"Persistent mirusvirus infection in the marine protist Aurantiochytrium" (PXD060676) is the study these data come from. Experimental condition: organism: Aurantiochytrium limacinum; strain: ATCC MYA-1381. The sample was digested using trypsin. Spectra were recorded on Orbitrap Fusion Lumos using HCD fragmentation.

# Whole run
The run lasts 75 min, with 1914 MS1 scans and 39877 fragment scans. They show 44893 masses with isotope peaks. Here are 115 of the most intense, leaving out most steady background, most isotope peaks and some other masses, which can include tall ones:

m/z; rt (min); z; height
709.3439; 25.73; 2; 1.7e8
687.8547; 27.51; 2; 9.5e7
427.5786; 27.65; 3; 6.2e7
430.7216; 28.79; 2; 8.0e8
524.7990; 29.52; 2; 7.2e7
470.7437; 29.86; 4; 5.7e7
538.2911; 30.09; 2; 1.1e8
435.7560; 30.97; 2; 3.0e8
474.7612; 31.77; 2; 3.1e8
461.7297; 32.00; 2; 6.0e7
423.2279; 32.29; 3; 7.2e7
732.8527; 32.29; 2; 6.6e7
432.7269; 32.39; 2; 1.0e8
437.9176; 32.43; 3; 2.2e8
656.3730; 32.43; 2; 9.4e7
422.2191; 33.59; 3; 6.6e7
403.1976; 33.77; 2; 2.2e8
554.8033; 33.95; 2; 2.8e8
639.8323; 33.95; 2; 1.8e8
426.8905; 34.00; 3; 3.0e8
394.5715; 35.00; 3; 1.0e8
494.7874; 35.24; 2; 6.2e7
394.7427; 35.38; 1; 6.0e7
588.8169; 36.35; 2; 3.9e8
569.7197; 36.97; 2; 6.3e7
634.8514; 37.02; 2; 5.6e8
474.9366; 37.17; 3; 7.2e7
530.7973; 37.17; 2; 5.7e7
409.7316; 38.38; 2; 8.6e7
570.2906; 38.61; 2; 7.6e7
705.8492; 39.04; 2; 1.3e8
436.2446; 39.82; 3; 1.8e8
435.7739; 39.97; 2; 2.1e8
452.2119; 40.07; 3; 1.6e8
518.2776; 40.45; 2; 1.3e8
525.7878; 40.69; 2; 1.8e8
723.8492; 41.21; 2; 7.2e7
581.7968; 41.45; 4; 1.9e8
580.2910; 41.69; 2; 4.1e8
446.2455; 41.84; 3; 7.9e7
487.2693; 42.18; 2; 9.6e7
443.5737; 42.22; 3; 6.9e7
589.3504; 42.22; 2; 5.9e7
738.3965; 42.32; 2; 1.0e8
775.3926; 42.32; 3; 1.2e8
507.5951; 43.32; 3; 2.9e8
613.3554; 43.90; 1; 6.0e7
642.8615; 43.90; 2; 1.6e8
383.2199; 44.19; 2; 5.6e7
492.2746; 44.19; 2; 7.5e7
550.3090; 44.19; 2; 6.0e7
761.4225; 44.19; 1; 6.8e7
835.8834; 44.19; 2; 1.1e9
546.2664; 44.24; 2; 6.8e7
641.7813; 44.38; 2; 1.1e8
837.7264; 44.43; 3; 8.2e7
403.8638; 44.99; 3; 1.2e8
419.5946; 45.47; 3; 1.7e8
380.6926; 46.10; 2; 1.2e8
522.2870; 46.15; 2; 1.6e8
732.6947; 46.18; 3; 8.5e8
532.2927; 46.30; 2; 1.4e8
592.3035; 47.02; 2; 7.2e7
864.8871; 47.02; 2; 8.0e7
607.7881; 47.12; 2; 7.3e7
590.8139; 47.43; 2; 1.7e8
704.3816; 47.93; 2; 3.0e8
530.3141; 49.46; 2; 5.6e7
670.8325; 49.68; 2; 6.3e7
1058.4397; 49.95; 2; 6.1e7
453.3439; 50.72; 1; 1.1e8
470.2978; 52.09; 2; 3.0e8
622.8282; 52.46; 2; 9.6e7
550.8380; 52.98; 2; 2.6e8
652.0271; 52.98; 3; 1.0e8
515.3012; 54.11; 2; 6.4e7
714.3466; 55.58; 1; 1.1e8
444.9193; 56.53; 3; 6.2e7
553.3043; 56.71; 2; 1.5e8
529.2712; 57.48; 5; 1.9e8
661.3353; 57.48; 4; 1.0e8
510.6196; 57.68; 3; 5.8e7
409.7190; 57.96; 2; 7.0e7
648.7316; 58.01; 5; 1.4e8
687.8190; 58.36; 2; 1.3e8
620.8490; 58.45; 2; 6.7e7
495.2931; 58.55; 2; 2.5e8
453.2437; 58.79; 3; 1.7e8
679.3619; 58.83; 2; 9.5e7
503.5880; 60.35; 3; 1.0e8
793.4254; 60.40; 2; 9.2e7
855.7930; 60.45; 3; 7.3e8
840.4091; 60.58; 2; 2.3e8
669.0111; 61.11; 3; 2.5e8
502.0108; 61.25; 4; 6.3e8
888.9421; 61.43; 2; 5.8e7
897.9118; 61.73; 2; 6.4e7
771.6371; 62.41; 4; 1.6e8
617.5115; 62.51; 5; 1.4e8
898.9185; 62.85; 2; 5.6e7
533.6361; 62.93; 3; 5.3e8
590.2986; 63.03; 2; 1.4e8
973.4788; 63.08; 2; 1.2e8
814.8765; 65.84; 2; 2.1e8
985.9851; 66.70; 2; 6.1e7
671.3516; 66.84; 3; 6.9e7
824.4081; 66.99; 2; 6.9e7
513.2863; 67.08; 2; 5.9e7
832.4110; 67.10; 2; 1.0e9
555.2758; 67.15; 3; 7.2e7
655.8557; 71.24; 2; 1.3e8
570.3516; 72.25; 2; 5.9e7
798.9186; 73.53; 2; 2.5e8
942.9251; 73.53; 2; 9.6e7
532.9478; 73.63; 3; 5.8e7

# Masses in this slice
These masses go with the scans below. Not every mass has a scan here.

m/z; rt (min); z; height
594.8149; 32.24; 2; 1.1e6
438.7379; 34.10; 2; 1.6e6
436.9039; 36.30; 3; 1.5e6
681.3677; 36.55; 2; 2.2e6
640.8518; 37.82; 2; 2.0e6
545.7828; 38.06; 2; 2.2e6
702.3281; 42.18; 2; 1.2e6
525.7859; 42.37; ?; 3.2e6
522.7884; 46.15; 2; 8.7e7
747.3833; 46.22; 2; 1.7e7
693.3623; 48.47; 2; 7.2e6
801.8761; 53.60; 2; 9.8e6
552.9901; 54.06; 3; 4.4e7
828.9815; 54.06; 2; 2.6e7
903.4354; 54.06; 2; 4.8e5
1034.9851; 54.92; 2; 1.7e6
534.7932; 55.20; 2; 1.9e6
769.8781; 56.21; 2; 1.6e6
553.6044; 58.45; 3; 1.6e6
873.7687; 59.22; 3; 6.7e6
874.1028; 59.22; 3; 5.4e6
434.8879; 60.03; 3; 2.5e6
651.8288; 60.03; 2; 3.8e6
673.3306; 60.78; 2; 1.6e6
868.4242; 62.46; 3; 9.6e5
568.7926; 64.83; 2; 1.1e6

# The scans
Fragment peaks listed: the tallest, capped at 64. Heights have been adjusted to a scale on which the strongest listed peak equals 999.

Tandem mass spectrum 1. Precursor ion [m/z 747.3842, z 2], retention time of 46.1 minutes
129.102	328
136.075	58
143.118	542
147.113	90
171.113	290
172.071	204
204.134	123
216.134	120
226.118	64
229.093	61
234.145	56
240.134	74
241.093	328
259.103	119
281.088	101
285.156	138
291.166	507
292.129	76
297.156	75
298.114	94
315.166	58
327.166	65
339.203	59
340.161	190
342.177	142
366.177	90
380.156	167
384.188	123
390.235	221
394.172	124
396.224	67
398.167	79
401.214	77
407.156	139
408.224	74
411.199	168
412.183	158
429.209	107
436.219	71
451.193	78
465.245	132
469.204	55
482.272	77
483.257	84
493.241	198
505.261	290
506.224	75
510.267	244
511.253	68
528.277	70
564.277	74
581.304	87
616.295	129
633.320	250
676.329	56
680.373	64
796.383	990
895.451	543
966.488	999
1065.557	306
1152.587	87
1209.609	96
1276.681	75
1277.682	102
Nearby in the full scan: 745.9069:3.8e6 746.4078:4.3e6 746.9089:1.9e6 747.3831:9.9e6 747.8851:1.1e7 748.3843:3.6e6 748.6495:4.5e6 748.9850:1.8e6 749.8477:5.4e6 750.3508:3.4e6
Interpreted peaks: y1 at 147.113 | y2 at 204.134 | y3 at 291.166 | y4 at 390.235 | y5 at 505.261 | y6 at 633.320 | y7 at 796.383 | y8 at 895.451 | y9 at 966.488 | y10 at 1065.557 | y11 at 1152.587 | y12 at 1209.609 | b2 at 171.113 | b3 at 285.156 | b4 at 342.177 | b5 at 429.209 | b6 at 528.277 | y1-H2O at 129.102 | y6-NH3 at 616.295 | b5-H2O at 411.199 | b5-NH3 at 412.183 | b6-H2O at 510.267 | b6-NH3 at 511.253 | b7-H2O at 581.304 | b8-H2O at 680.373 | a2 at 143.118 | a5 at 401.214 | internal NG at 172.071 | internal NGS-H2O at 241.093 | internal NGS at 259.103 | internal YQ at 292.129 | internal GSVA at 315.166 | internal YQD at 407.156 | internal VYQD at 506.224 | immonium Y at 136.075
Top hit: GINGSVAVYQDVSGK
Probability correct: 99%
Other candidates: none close

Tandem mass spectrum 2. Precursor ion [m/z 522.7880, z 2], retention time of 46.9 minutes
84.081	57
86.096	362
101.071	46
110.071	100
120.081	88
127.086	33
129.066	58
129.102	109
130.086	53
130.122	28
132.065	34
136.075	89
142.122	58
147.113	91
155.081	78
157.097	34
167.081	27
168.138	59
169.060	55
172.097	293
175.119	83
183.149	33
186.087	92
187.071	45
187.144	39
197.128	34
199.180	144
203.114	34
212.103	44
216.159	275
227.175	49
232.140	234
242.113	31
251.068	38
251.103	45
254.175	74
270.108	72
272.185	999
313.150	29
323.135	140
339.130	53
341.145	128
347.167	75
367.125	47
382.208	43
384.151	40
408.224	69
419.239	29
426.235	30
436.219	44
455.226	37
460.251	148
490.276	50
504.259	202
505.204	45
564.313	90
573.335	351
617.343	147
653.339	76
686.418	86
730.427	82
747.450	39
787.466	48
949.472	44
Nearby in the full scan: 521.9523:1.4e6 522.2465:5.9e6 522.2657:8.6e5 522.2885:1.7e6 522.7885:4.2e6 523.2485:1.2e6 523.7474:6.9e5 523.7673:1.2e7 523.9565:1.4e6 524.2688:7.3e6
Interpreted peaks: y1 at 175.119 | y2 at 232.140 | y3 at 347.167 | y4 at 460.251 | y5 at 573.335 | y6 at 686.418 | y7 at 787.466 | b2 at 187.071 | b2-H2O at 169.060 | b4-H2O at 341.145 | immonium L/I at 86.096
Top hit: EGATLLLDGR
Probability correct: 50%
Other candidates: EGATILLDGR (50%)
The I/L forms fit the peaks equally well.

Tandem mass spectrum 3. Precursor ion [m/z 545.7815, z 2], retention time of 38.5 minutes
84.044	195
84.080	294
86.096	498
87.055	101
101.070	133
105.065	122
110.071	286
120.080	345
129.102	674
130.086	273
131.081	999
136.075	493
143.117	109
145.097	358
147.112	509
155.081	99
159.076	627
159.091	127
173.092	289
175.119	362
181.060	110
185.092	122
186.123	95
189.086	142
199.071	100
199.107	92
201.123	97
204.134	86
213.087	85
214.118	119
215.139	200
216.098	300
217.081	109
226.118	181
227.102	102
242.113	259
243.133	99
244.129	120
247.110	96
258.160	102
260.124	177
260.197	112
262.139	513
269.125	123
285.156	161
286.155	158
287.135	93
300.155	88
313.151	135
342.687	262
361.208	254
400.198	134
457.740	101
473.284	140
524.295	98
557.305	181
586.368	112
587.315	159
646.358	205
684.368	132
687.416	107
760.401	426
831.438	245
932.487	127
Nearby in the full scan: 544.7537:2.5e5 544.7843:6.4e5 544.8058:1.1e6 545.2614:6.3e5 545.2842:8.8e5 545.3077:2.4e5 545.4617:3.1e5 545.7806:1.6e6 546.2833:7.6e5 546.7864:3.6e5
Interpreted peaks: y1 at 147.112 | y2 at 262.139 | y3 at 361.208 | y5 at 646.358 | y6 at 760.401 | y7 at 831.438 | y8 at 932.487 | b2 at 159.076 | b3 at 260.124 | y1-H2O at 129.102 | y1-NH3 at 130.086 | y2-H2O at 244.129 | y8-H2O++ at 457.740 | b3-H2O at 242.113 | b4-H2O at 313.151 | a2 at 131.081 | internal TAN-H2O at 269.125 | internal ANV at 285.156 | internal TAN at 287.135 | internal NVW at 400.198 | immonium K-NH3 at 84.080 | immonium N at 87.055 | immonium W at 159.091
Top hit: SATANVWVDK
Probability correct: 99%
Other candidates: none close

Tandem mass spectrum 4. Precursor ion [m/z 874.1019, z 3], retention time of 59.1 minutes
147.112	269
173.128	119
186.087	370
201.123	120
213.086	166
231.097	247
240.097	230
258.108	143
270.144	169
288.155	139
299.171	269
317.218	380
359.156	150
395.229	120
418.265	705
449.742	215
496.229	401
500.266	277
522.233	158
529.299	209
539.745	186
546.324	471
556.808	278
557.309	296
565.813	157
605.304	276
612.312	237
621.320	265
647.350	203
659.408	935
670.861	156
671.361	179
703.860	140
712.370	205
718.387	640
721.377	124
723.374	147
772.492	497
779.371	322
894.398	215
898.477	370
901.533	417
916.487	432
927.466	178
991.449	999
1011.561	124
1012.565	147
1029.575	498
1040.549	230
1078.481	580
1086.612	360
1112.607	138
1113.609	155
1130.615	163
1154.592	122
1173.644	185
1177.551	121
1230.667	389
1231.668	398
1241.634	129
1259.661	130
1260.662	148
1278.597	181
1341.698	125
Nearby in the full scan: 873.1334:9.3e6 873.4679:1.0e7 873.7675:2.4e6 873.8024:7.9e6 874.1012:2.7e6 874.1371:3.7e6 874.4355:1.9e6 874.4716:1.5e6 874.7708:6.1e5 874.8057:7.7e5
Interpreted peaks: y1 at 147.112 | y6 at 522.233 | y9 at 779.371 | y10 at 894.398 | y11 at 991.449 | y11++ at 496.229 | y12 at 1078.481 | y12++ at 539.745 | y13 at 1177.551 | y14 at 1278.597 | b2 at 186.087 | b3 at 299.171 | b9 at 927.466 | b10 at 1040.549 | b11 at 1154.592 | b12 at 1241.634 | b12++ at 621.320 | b14++ at 721.377 | b4-NH3 at 395.229 | b12-H2O++ at 612.312 | b14-H2O++ at 712.370 | internal SVT-H2O at 270.144 | internal SVT at 288.155
Top hit: ANLIGHTGYLNSVTVSPDGSLCASGGK selected as M+2
Probability correct: 99%
Other candidates: none close

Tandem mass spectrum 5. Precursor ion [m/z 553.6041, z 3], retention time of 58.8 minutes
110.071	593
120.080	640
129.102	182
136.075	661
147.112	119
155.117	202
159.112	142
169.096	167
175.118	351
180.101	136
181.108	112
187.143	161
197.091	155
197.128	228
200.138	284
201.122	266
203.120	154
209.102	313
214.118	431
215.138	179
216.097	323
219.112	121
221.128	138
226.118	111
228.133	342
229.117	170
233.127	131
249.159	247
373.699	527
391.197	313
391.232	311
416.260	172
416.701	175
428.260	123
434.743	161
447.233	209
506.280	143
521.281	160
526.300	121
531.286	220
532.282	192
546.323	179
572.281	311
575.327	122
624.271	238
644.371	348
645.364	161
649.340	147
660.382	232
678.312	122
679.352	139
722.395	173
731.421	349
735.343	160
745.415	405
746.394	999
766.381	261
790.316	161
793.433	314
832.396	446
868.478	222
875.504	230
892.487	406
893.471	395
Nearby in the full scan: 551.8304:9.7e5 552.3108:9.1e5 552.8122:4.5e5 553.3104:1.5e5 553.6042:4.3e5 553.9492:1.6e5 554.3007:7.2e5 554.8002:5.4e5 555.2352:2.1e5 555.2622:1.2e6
Interpreted peaks: y1 at 175.118 | y5 at 660.382 | y6 at 731.421 | y7 at 868.478 | y7++ at 434.743 | b2 at 209.102 | b7 at 790.316 | a2 at 181.108 | immonium H at 110.071 | immonium Y at 136.075
Top hit: HAATDYMHALQLMR selected as M+1
Probability correct: 65%
Other candidates: something else (35%)

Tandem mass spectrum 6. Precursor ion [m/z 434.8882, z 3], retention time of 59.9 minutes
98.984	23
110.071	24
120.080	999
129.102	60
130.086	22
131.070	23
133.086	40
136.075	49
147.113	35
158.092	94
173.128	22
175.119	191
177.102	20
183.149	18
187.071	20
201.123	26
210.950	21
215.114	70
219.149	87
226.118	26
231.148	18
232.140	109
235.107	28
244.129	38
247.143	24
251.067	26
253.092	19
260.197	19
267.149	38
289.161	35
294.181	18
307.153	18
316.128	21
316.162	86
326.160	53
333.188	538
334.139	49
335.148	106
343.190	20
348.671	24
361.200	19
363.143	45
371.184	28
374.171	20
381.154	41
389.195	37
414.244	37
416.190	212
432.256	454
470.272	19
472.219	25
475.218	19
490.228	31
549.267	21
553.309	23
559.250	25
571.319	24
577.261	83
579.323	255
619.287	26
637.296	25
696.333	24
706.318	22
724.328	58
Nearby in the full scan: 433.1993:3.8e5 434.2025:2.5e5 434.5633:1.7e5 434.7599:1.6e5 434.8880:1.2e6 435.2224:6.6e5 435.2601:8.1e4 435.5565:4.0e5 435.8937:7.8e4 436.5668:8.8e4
Interpreted peaks: none
Top hit: unassigned

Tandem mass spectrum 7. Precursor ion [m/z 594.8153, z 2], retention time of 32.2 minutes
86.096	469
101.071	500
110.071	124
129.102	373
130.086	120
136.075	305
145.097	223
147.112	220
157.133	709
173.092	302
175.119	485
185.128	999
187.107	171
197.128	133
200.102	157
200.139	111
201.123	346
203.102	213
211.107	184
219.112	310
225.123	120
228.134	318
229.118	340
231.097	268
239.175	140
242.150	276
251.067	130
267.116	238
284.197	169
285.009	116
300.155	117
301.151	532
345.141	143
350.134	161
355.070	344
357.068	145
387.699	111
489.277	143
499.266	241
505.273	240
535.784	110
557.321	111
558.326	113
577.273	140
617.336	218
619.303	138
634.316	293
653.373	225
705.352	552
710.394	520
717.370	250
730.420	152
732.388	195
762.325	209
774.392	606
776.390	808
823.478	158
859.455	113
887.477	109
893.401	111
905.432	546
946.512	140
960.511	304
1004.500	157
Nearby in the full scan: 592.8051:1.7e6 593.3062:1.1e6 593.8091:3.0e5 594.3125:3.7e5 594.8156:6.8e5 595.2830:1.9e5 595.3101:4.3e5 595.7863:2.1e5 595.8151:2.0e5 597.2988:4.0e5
Interpreted peaks: y1 at 175.119 | y6 at 717.370 | y7 at 774.392 | y7++ at 387.699 | y8 at 887.477 | b2 at 173.092 | b3 at 301.151 | y6-CH4SO at 653.373 | y7-CH4SO at 710.394 | y8-CH4SO at 823.478 | a2 at 145.097 | immonium L/I at 86.096 | immonium Q at 101.071
Top hit: TAQIGPGM(+15.99)IQR selected as M+1
Probability correct: 85%
Other candidates: TAQIGP(+15.99)GMIQR selected as M+1 (15%)
The doubt is over which residue is modified.

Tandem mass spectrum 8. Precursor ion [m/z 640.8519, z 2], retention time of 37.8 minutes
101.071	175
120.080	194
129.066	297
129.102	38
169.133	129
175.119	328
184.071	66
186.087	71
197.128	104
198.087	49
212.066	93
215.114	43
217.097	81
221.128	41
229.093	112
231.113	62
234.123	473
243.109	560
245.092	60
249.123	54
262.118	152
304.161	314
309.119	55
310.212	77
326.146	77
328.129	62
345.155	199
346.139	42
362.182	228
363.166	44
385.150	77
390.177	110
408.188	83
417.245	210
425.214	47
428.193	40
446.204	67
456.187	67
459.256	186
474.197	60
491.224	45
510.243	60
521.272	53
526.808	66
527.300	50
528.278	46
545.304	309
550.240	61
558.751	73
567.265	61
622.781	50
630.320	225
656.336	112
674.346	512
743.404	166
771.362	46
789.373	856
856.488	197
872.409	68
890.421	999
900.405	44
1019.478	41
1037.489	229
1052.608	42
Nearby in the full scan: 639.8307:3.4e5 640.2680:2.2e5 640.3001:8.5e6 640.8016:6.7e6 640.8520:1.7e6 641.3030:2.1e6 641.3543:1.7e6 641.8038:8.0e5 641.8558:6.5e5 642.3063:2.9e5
Interpreted peaks: y5 at 459.256 | y7 at 630.320 | y8 at 743.404 | y9 at 856.488 | y11 at 1052.608 | y11++ at 526.808 | b2 at 229.093 | b3 at 326.146 | b4 at 425.214 | y1-H2O at 129.102 | b2-NH3 at 212.066 | b3-NH3 at 309.119 | b4-NH3 at 408.188 | b5-NH3 at 521.272
Top hit: NNPVLIGNPGTGK
Probability correct: 90%
Other candidates: none close

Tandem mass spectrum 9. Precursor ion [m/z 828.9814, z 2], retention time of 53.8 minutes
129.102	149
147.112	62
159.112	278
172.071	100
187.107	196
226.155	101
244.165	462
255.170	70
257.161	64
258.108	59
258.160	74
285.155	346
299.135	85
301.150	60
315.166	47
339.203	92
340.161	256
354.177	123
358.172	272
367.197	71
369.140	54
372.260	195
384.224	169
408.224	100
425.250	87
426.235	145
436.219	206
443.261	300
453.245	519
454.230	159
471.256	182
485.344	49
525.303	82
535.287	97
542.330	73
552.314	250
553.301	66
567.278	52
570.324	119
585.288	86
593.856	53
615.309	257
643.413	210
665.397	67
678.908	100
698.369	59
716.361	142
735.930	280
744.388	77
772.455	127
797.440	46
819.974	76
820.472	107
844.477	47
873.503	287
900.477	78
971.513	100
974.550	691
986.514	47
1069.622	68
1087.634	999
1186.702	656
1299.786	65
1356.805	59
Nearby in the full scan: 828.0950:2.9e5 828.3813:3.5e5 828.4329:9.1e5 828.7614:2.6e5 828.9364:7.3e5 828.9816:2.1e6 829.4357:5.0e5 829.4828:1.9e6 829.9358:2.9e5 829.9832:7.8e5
Interpreted peaks: y1 at 147.112 | y2 at 244.165 | y3 at 372.260 | y4 at 485.344 | y6 at 643.413 | y7 at 772.455 | y8 at 873.503 | y9 at 974.550 | y10 at 1087.634 | y11 at 1186.702 | y11++ at 593.856 | y12 at 1299.786 | y13 at 1356.805 | y13++ at 678.908 | y14++ at 735.930 | b2 at 187.107 | b3 at 301.150 | b4 at 358.172 | b5 at 471.256 | b6 at 570.324 | y1-H2O at 129.102 | y2-H2O at 226.155 | y10-H2O at 1069.622 | b4-H2O at 340.161 | b5-H2O at 453.245 | b5-NH3 at 454.230 | b6-H2O at 552.314 | b6-NH3 at 553.301 | b7-H2O at 665.397 | a2 at 159.112 | a5 at 443.261 | a6 at 542.330 | prec-H2O++ at 819.974 | prec-NH3++ at 820.472 | internal NG at 172.071 | internal NGL at 285.155 | internal VNGL at 384.224
Top hit: SVNGLVLTTEGTLKPK
Probability correct: 99%
Other candidates: none close

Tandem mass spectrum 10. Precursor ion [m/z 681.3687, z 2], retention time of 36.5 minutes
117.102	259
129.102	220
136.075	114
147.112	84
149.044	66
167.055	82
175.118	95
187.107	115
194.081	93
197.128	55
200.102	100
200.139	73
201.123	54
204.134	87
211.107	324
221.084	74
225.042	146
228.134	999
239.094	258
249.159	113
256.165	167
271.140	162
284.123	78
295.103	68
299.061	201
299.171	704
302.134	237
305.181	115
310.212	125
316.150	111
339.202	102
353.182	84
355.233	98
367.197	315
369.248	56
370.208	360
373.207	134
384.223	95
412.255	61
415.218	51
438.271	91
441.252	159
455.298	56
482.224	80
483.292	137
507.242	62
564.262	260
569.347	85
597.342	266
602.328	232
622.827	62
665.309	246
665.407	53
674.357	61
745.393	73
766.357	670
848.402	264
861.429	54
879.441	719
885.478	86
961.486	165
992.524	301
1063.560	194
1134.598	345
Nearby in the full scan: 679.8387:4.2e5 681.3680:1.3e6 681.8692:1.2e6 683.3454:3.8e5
Interpreted peaks: y1 at 147.112 | y3 at 305.181 | y5 at 507.242 | y6 at 564.262 | y7 at 665.309 | y8 at 766.357 | y9 at 879.441 | y10 at 992.524 | y11 at 1063.560 | y12 at 1134.598 | b2 at 228.134 | b3 at 299.171 | b4 at 370.208 | b5 at 483.292 | y1-H2O at 129.102 | y2-NH3 at 201.123 | y9-H2O at 861.429 | y13-H2O++ at 622.827 | b2-NH3 at 211.107 | b4-NH3 at 353.182 | a2 at 200.139 | a5 at 455.298 | internal QA at 200.102 | internal AAI at 256.165 | internal QAA at 271.140 | internal AAIL at 369.248 | internal LTTG at 373.207 | internal QAAI at 384.223
Top hit: VQAAILTTGSDSAK
Probability correct: 99%
Other candidates: none close

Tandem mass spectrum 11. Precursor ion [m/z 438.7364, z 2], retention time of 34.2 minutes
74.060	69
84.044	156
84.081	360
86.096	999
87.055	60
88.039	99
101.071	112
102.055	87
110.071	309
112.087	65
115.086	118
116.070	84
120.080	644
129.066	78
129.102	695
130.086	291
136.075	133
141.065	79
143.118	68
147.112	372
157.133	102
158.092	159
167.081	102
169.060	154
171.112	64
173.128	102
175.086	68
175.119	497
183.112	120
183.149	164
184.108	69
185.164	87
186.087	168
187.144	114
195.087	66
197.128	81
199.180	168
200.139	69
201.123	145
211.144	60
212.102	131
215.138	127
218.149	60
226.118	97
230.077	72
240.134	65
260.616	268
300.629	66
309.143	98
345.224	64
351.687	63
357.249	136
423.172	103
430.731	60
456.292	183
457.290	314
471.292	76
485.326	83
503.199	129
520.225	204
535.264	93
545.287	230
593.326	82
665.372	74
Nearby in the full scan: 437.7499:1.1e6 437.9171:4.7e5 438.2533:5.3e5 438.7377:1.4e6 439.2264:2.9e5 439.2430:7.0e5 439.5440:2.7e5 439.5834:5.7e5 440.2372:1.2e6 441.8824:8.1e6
Interpreted peaks: y1 at 147.112 | y3 at 357.249 | y4 at 471.292 | y6 at 665.372 | b2 at 212.102 | b5 at 520.225 | b5++ at 260.616 | b6++ at 309.143 | y1-H2O at 129.102 | y1-NH3 at 130.086 | b5-NH3 at 503.199 | b6-NH3++ at 300.629 | a2 at 184.108 | internal NGHN at 423.172 | immonium K-NH3 at 84.081 | immonium L/I at 86.096 | immonium N at 87.055 | immonium H at 110.071
Top hit: PNGHNPLK
Probability correct: 98%
Other candidates: none close

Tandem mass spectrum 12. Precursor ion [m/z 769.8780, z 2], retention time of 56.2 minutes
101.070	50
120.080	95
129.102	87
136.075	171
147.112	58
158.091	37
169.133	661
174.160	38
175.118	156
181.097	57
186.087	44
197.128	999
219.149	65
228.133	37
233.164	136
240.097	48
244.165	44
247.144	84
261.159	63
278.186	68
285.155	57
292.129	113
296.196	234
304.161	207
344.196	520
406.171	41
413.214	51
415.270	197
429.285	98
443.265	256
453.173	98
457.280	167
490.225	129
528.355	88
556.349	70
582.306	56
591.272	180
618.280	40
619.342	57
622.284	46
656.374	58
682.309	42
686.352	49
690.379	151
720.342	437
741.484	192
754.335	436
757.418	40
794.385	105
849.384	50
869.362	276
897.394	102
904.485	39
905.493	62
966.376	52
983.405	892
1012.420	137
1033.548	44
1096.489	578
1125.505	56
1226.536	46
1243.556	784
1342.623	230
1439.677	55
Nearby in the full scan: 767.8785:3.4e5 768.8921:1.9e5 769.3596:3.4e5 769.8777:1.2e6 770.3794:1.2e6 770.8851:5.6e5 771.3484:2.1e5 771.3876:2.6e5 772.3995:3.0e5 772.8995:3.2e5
Interpreted peaks: y1 at 175.118 | y2 at 304.161 | y4 at 490.225 | y5 at 591.272 | y6 at 754.335 | y7 at 869.362 | y8 at 983.405 | y9 at 1096.489 | y10 at 1243.556 | y10++ at 622.284 | y11 at 1342.623 | y12 at 1439.677 | y12++ at 720.342 | b2 at 197.128 | b3 at 296.196 | b4 at 443.265 | b5 at 556.349 | y1-NH3 at 158.091 | y8-NH3 at 966.376 | y10-NH3 at 1226.536 | b3-H2O at 278.186 | a2 at 169.133 | a4 at 415.270 | a5 at 528.355 | internal VF-CO at 219.149 | internal IN at 228.133 | internal FI-CO at 233.164 | internal VF at 247.144 | internal FI at 261.159 | internal PVF at 344.196 | internal PVFI at 457.280 | internal PVFIND at 686.352 | immonium F at 120.080 | immonium Y at 136.075
Top hit: VPVFINDYTGEER
Probability correct: 99%
Other candidates: none close

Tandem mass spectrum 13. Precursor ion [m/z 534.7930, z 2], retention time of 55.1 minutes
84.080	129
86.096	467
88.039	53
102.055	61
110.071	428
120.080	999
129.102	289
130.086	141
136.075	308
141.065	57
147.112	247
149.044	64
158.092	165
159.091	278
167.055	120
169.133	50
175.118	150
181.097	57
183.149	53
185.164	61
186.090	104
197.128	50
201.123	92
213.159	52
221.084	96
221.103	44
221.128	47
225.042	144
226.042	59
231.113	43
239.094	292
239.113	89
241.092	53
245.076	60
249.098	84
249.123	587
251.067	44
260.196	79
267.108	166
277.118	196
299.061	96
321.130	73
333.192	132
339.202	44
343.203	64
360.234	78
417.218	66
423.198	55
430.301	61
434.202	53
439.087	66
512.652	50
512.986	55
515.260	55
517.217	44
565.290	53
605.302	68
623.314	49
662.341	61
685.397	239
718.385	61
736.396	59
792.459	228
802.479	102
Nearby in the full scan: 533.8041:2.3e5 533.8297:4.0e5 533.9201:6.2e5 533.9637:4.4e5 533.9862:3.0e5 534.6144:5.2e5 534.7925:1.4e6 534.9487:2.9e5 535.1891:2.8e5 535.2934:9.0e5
Interpreted peaks: y1 at 147.112 | y2 at 260.196 | y4 at 430.301 | y8 at 792.459 | b2 at 277.118 | y1-H2O at 129.102 | y1-NH3 at 130.086 | a2 at 249.123 | immonium K-NH3 at 84.080 | immonium L/I at 86.096 | immonium E at 102.055 | immonium F at 120.080
Top hit: FEGSAFAVIK
Probability correct: 55%
Other candidates: something else (45%)

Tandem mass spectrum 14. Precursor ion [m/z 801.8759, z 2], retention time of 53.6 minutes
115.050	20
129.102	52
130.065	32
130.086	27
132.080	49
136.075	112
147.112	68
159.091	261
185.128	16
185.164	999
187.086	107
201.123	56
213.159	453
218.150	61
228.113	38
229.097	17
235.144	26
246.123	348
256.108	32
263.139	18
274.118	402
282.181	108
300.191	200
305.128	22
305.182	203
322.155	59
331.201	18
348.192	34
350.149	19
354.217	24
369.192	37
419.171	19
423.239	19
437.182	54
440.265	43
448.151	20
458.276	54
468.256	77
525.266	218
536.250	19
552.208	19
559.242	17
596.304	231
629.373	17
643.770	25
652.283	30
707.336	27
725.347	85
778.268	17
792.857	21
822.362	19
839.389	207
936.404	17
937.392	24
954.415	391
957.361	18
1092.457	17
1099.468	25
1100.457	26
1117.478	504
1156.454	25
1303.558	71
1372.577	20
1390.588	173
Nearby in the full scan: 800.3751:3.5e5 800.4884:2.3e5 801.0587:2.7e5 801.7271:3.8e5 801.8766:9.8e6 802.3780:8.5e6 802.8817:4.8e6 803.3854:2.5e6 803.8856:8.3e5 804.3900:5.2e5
Interpreted peaks: y1 at 147.112 | y2 at 218.150 | y3 at 305.182 | y5 at 525.266 | y6 at 596.304 | y7 at 725.347 | y8 at 839.389 | y9 at 954.415 | y10 at 1117.478 | y10++ at 559.242 | y11 at 1303.558 | y11++ at 652.283 | y12 at 1390.588 | b2 at 213.159 | b3 at 300.191 | y1-H2O at 129.102 | y1-NH3 at 130.086 | y2-NH3 at 201.123 | y7-H2O at 707.336 | y8-NH3 at 822.362 | y9-H2O at 936.404 | y9-NH3 at 937.392 | y10-H2O at 1099.468 | y10-NH3 at 1100.457 | y11-NH3++ at 643.770 | y12-H2O at 1372.577 | b3-H2O at 282.181 | b4-H2O at 468.256 | a2 at 185.164 | internal SW-CO at 246.123 | internal SW-H2O at 256.108 | internal SW at 274.118 | internal WY-CO at 322.155 | internal WY at 350.149 | internal SWY-H2O at 419.171 | internal SWY at 437.182 | internal SWYD at 552.208 | immonium Y at 136.075 | immonium W at 159.091
Top hit: VISWYDNEAGYSAK
Probability correct: 99%
Other candidates: none close

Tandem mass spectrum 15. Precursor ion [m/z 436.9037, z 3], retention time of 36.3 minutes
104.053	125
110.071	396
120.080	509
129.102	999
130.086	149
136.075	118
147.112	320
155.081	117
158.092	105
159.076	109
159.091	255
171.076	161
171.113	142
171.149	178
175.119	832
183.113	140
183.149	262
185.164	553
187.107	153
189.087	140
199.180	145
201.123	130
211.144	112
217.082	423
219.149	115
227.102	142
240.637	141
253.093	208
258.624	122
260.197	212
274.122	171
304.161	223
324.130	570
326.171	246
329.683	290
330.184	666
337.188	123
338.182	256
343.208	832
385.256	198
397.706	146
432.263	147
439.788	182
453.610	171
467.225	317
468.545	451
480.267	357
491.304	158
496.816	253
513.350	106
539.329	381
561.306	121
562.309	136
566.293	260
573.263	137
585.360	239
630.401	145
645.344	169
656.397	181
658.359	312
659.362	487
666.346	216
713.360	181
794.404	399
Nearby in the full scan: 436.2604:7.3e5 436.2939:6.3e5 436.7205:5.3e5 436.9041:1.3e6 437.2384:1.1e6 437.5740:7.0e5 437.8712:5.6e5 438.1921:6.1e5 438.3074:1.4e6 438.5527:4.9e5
Interpreted peaks: y1 at 175.119 | y3 at 343.208 | y4 at 480.267 | y4++ at 240.637 | y5 at 666.346 | y7 at 794.404 | y7++ at 397.706 | y1-NH3 at 158.092 | b2-NH3 at 211.144 | internal VAC at 274.122 | immonium H at 110.071 | immonium W at 159.091
Top hit: KVACIGAWHPAR
Probability correct: 90%
Other candidates: none close

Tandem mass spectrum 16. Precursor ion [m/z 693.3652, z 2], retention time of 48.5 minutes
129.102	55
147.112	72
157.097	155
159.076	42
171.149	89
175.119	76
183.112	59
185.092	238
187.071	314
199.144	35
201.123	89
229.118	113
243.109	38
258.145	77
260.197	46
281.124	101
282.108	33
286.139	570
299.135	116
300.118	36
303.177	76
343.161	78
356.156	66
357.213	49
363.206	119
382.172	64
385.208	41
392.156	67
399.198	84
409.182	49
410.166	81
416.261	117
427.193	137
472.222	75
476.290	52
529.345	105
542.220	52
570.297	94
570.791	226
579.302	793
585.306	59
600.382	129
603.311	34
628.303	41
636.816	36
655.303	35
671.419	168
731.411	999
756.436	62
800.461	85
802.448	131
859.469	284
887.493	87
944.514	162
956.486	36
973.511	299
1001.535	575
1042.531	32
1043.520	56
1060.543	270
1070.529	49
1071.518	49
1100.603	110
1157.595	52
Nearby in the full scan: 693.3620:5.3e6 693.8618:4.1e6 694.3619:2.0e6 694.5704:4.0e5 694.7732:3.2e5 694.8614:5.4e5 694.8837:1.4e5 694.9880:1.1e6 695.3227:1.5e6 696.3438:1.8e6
Interpreted peaks: y1 at 175.119 | y2 at 303.177 | y3 at 416.261 | y4 at 529.345 | y5 at 600.382 | y6 at 671.419 | y7 at 800.461 | y8 at 887.493 | y9 at 944.514 | y10 at 1001.535 | y11 at 1100.603 | b2 at 187.071 | b3 at 286.139 | b4 at 385.208 | a2 at 159.076 | a3 at 258.145 | a4 at 357.213
Top hit: GEVVGGSEAALLQR
Probability correct: 90%
Other candidates: none close

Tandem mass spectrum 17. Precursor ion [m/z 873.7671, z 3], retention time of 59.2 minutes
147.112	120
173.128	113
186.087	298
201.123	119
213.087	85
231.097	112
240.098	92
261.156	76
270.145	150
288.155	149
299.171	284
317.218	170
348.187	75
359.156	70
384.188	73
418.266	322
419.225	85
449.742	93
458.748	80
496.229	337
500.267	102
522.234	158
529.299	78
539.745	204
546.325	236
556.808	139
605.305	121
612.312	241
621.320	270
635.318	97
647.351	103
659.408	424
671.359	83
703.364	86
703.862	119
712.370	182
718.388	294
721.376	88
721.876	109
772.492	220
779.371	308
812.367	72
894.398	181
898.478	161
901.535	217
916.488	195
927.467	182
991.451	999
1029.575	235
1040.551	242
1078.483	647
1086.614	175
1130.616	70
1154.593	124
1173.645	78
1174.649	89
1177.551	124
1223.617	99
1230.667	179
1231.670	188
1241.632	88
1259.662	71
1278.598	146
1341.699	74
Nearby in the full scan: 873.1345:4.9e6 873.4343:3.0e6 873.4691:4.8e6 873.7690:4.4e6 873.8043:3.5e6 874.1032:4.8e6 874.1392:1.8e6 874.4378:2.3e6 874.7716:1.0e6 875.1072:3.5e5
Interpreted peaks: y1 at 147.112 | y3 at 261.156 | y4 at 348.187 | y5 at 419.225 | y6 at 522.234 | y7 at 635.318 | y9 at 779.371 | y10 at 894.398 | y11 at 991.451 | y11++ at 496.229 | y12 at 1078.483 | y12++ at 539.745 | y13 at 1177.551 | y14 at 1278.598 | b2 at 186.087 | b3 at 299.171 | b9 at 927.467 | b10 at 1040.551 | b11 at 1154.593 | b12 at 1241.632 | b12++ at 621.320 | b14++ at 721.376 | b12-H2O at 1223.617 | b12-H2O++ at 612.312 | b14-H2O++ at 712.370 | internal VT-CO at 173.128 | internal VT at 201.123 | internal PD at 213.087 | internal SVT-H2O at 270.145 | internal SVT at 288.155 | b14++ isotope at 721.876
Top hit: ANLIGHTGYLNSVTVSPDGSLCASGGK selected as M+1
Probability correct: 99%
Other candidates: none close

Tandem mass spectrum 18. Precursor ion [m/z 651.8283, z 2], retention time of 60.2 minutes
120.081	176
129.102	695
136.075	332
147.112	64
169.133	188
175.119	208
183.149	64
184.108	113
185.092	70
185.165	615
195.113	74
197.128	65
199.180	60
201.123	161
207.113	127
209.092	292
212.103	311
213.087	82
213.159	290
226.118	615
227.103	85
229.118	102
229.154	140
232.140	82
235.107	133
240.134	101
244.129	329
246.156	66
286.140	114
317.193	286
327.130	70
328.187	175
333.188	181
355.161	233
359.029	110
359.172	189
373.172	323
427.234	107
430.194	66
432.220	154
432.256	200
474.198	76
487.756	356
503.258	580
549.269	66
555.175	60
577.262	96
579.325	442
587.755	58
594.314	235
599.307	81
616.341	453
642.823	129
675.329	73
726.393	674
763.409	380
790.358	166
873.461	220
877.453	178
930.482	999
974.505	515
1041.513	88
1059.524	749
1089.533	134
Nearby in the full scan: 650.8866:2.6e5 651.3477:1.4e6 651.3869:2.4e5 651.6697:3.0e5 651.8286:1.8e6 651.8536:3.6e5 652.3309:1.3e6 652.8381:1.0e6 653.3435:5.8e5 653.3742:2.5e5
Interpreted peaks: none
Top hit: unknown

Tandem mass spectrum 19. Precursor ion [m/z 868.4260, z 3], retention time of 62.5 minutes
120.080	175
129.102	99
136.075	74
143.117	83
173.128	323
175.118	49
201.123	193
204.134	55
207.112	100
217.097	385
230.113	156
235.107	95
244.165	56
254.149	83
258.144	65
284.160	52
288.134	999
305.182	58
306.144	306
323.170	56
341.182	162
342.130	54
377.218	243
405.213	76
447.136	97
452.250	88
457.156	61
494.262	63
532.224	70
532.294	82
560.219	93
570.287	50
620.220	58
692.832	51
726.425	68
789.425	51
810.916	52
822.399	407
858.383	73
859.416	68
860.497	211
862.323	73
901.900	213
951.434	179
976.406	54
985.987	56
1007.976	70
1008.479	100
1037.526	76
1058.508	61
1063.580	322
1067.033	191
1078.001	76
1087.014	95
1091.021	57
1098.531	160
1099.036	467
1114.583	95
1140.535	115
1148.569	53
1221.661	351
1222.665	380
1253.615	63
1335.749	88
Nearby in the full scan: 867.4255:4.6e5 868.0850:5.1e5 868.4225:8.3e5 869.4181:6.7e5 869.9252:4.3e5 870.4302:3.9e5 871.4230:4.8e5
Interpreted peaks: y4 at 494.262 | y7 at 860.497 | y10 at 1221.661 | y13++ at 789.425 | y16++ at 985.987 | y18++ at 1099.036 | y19++ at 1148.569 | b2 at 235.107 | b3 at 306.144 | b4 at 405.213 | y1-H2O at 129.102 | b2-H2O at 217.097 | b3-H2O at 288.134 | a2 at 207.112 | a4 at 377.218 | internal SAV at 258.144 | internal PED at 342.130 | internal PEDD at 457.156 | internal PEDDY at 620.220 | immonium F at 120.080 | immonium Y at 136.075 | y10 isotope at 1222.665
Top hit: FSAVPEDDYN(+0.98)QLPTYPLRPSYK selected as M+2
Probability correct: 75%
Other candidates: FSAVPEDDYNQ(+0.98)LPTYPLRPSYK selected as M+2 (15%)

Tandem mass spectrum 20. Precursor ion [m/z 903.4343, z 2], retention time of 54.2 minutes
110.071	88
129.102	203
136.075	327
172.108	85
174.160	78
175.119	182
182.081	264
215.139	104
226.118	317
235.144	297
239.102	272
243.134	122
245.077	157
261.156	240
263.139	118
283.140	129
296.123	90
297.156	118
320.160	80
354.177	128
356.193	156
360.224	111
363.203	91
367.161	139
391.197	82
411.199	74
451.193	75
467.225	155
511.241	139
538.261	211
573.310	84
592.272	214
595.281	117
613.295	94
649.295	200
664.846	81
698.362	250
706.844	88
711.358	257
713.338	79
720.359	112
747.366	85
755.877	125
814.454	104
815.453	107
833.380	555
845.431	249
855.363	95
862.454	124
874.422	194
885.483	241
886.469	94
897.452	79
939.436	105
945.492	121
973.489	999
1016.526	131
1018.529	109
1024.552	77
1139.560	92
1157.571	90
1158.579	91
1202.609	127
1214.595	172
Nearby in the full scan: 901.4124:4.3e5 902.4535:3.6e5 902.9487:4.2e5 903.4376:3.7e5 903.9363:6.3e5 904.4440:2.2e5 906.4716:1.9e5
Interpreted peaks: y1 at 182.081 | y2 at 239.102 | y3 at 296.123 | y4 at 367.161 | y6 at 592.272 | y7 at 649.295 | y9 at 833.380 | b2 at 263.139 | b3 at 320.160 | b7 at 698.362 | b8 at 845.431 | b9 at 973.489 | b11 at 1157.571 | b12 at 1214.595 | b14++ at 720.359 | b15++ at 755.877 | b11-H2O at 1139.560 | b14-H2O++ at 711.358 | b15-NH3++ at 747.366 | a2 at 235.144 | a9 at 945.492 | internal QP at 226.118 | internal GPQ at 283.140 | internal PQA at 297.156 | internal GPQA at 354.177 | internal YGGI at 391.197 | internal PQAGG at 411.199 | internal PSGPQ at 467.225 | internal PSGPQA at 538.261 | immonium H at 110.071 | immonium Y at 136.075 | b11 isotope at 1158.579
Top hit: VYGGIAHFQPSGPQAGGY
Probability correct: 99%
Other candidates: none close

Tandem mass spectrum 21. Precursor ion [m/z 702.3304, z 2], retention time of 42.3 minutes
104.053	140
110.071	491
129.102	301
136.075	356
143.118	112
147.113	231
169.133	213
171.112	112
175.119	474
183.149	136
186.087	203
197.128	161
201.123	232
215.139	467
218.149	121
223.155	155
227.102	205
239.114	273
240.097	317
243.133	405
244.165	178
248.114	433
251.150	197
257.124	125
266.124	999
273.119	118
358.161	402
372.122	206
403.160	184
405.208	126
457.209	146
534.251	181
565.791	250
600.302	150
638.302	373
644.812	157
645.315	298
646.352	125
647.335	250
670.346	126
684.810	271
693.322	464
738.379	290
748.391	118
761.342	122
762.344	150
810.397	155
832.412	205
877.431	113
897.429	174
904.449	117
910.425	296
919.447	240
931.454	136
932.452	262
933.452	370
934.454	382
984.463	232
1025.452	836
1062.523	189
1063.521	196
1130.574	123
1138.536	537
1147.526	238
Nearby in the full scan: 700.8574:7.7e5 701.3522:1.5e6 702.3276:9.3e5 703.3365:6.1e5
Interpreted peaks: y1 at 175.119 | y6 at 738.379 | y8 at 910.425 | y9 at 1025.452 | y10 at 1138.536 | y11++ at 638.302 | b3 at 266.124 | y2-NH3 at 273.119 | b3-H2O at 248.114 | prec-H2O++ at 693.322 | immonium H at 110.071
Top hit: GAHLDGDTFISDR
Probability correct: 95%
Other candidates: none close

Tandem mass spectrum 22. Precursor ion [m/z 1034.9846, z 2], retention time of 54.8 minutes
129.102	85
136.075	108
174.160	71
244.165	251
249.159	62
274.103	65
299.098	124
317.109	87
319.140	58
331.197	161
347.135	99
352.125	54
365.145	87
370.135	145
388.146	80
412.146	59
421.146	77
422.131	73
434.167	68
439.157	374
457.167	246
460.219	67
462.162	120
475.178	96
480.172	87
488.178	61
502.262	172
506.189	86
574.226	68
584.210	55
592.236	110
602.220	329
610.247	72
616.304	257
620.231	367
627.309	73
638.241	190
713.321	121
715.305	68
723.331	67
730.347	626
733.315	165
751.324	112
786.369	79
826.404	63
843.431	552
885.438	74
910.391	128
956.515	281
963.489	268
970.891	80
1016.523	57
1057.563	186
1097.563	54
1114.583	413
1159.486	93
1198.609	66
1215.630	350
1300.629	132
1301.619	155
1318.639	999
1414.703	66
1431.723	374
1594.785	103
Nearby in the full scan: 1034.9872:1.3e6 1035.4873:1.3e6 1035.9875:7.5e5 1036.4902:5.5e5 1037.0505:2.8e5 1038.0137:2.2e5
Interpreted peaks: y2 at 244.165 | y3 at 331.197 | y5 at 502.262 | y6 at 616.304 | y7 at 730.347 | y8 at 843.431 | y9 at 956.515 | y10 at 1057.563 | y11 at 1114.583 | y12 at 1215.630 | y13 at 1318.639 | y14 at 1431.723 | y15 at 1594.785 | b3 at 274.103 | b5 at 388.146 | b6 at 475.178 | b7 at 638.241 | b8 at 751.324 | y1-H2O at 129.102 | y7-NH3 at 713.321 | y8-NH3 at 826.404 | y11-NH3 at 1097.563 | y12-NH3 at 1198.609 | y13-H2O at 1300.629 | y13-NH3 at 1301.619 | y14-NH3 at 1414.703 | b5-H2O at 370.135 | b6-H2O at 457.167 | b7-H2O at 620.231 | b8-H2O at 733.315 | a7 at 610.247 | a8 at 723.331 | internal DGGS at 317.109 | internal GGSY at 365.145 | immonium Y at 136.075
Top hit: SADGGSYICTGTLLNNGNSPK
Probability correct: 99%
Other candidates: none close

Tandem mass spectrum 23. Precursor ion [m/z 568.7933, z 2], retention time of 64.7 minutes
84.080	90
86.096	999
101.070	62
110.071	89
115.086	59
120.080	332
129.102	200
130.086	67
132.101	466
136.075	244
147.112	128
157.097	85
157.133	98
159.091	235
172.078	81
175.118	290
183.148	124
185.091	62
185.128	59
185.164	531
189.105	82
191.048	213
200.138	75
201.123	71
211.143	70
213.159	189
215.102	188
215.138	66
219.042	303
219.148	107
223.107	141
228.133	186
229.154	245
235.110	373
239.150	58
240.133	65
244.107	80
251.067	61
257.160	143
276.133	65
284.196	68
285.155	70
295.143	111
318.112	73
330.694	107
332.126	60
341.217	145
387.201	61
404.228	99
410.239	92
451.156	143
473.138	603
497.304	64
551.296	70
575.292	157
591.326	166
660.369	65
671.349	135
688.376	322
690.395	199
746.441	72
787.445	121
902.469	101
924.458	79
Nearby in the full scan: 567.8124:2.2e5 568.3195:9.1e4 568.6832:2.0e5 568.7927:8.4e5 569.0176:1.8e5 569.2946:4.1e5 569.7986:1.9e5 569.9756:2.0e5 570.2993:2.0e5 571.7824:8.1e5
Interpreted peaks: y1 at 132.101 | y2 at 235.110 | b2 at 257.160 | b3 at 404.228 | b5 at 575.292 | b6 at 688.376 | b7 at 787.445 | b8 at 902.469 | y3-H2O at 332.126 | b2-H2O at 239.150 | b2-NH3 at 240.133 | b3-NH3 at 387.201 | b6-NH3 at 671.349 | internal NGL at 285.155 | internal VDC at 318.112 | immonium K-NH3 at 84.080 | immonium L/I at 86.096 | immonium Q at 101.070 | immonium F at 120.080
Top hit: KQFNGLVDCL
Probability correct: 99%
Other candidates: none close

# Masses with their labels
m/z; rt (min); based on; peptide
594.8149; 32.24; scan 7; TAQIGPGM(+15.99)IQR selected as M+1 (site uncertain)
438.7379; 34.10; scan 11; PNGHNPLK
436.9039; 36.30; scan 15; KVACIGAWHPAR
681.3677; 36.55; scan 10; VQAAILTTGSDSAK
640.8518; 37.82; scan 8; NNPVLIGNPGTGK
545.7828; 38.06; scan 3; SATANVWVDK
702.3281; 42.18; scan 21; GAHLDGDTFISDR
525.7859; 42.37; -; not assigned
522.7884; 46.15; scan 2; EGATLLLDGR (I or L uncertain)
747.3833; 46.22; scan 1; GINGSVAVYQDVSGK
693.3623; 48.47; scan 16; GEVVGGSEAALLQR
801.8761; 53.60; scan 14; VISWYDNEAGYSAK
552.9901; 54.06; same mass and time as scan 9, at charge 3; SVNGLVLTTEGTLKPK
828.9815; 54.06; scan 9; SVNGLVLTTEGTLKPK
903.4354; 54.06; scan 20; VYGGIAHFQPSGPQAGGY
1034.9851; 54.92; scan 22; SADGGSYICTGTLLNNGNSPK
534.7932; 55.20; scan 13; FEGSAFAVIK (uncertain)
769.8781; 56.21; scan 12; VPVFINDYTGEER
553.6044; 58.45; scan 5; HAATDYMHALQLMR selected as M+1 (uncertain)
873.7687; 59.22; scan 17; ANLIGHTGYLNSVTVSPDGSLCASGGK selected as M+1
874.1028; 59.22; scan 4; ANLIGHTGYLNSVTVSPDGSLCASGGK selected as M+2
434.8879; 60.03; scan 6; not assigned
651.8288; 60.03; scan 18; not assigned
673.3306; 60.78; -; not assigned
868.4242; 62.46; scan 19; FSAVPEDDYN(+0.98)QLPTYPLRPSYK selected as M+2 (uncertain)
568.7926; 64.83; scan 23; KQFNGLVDCL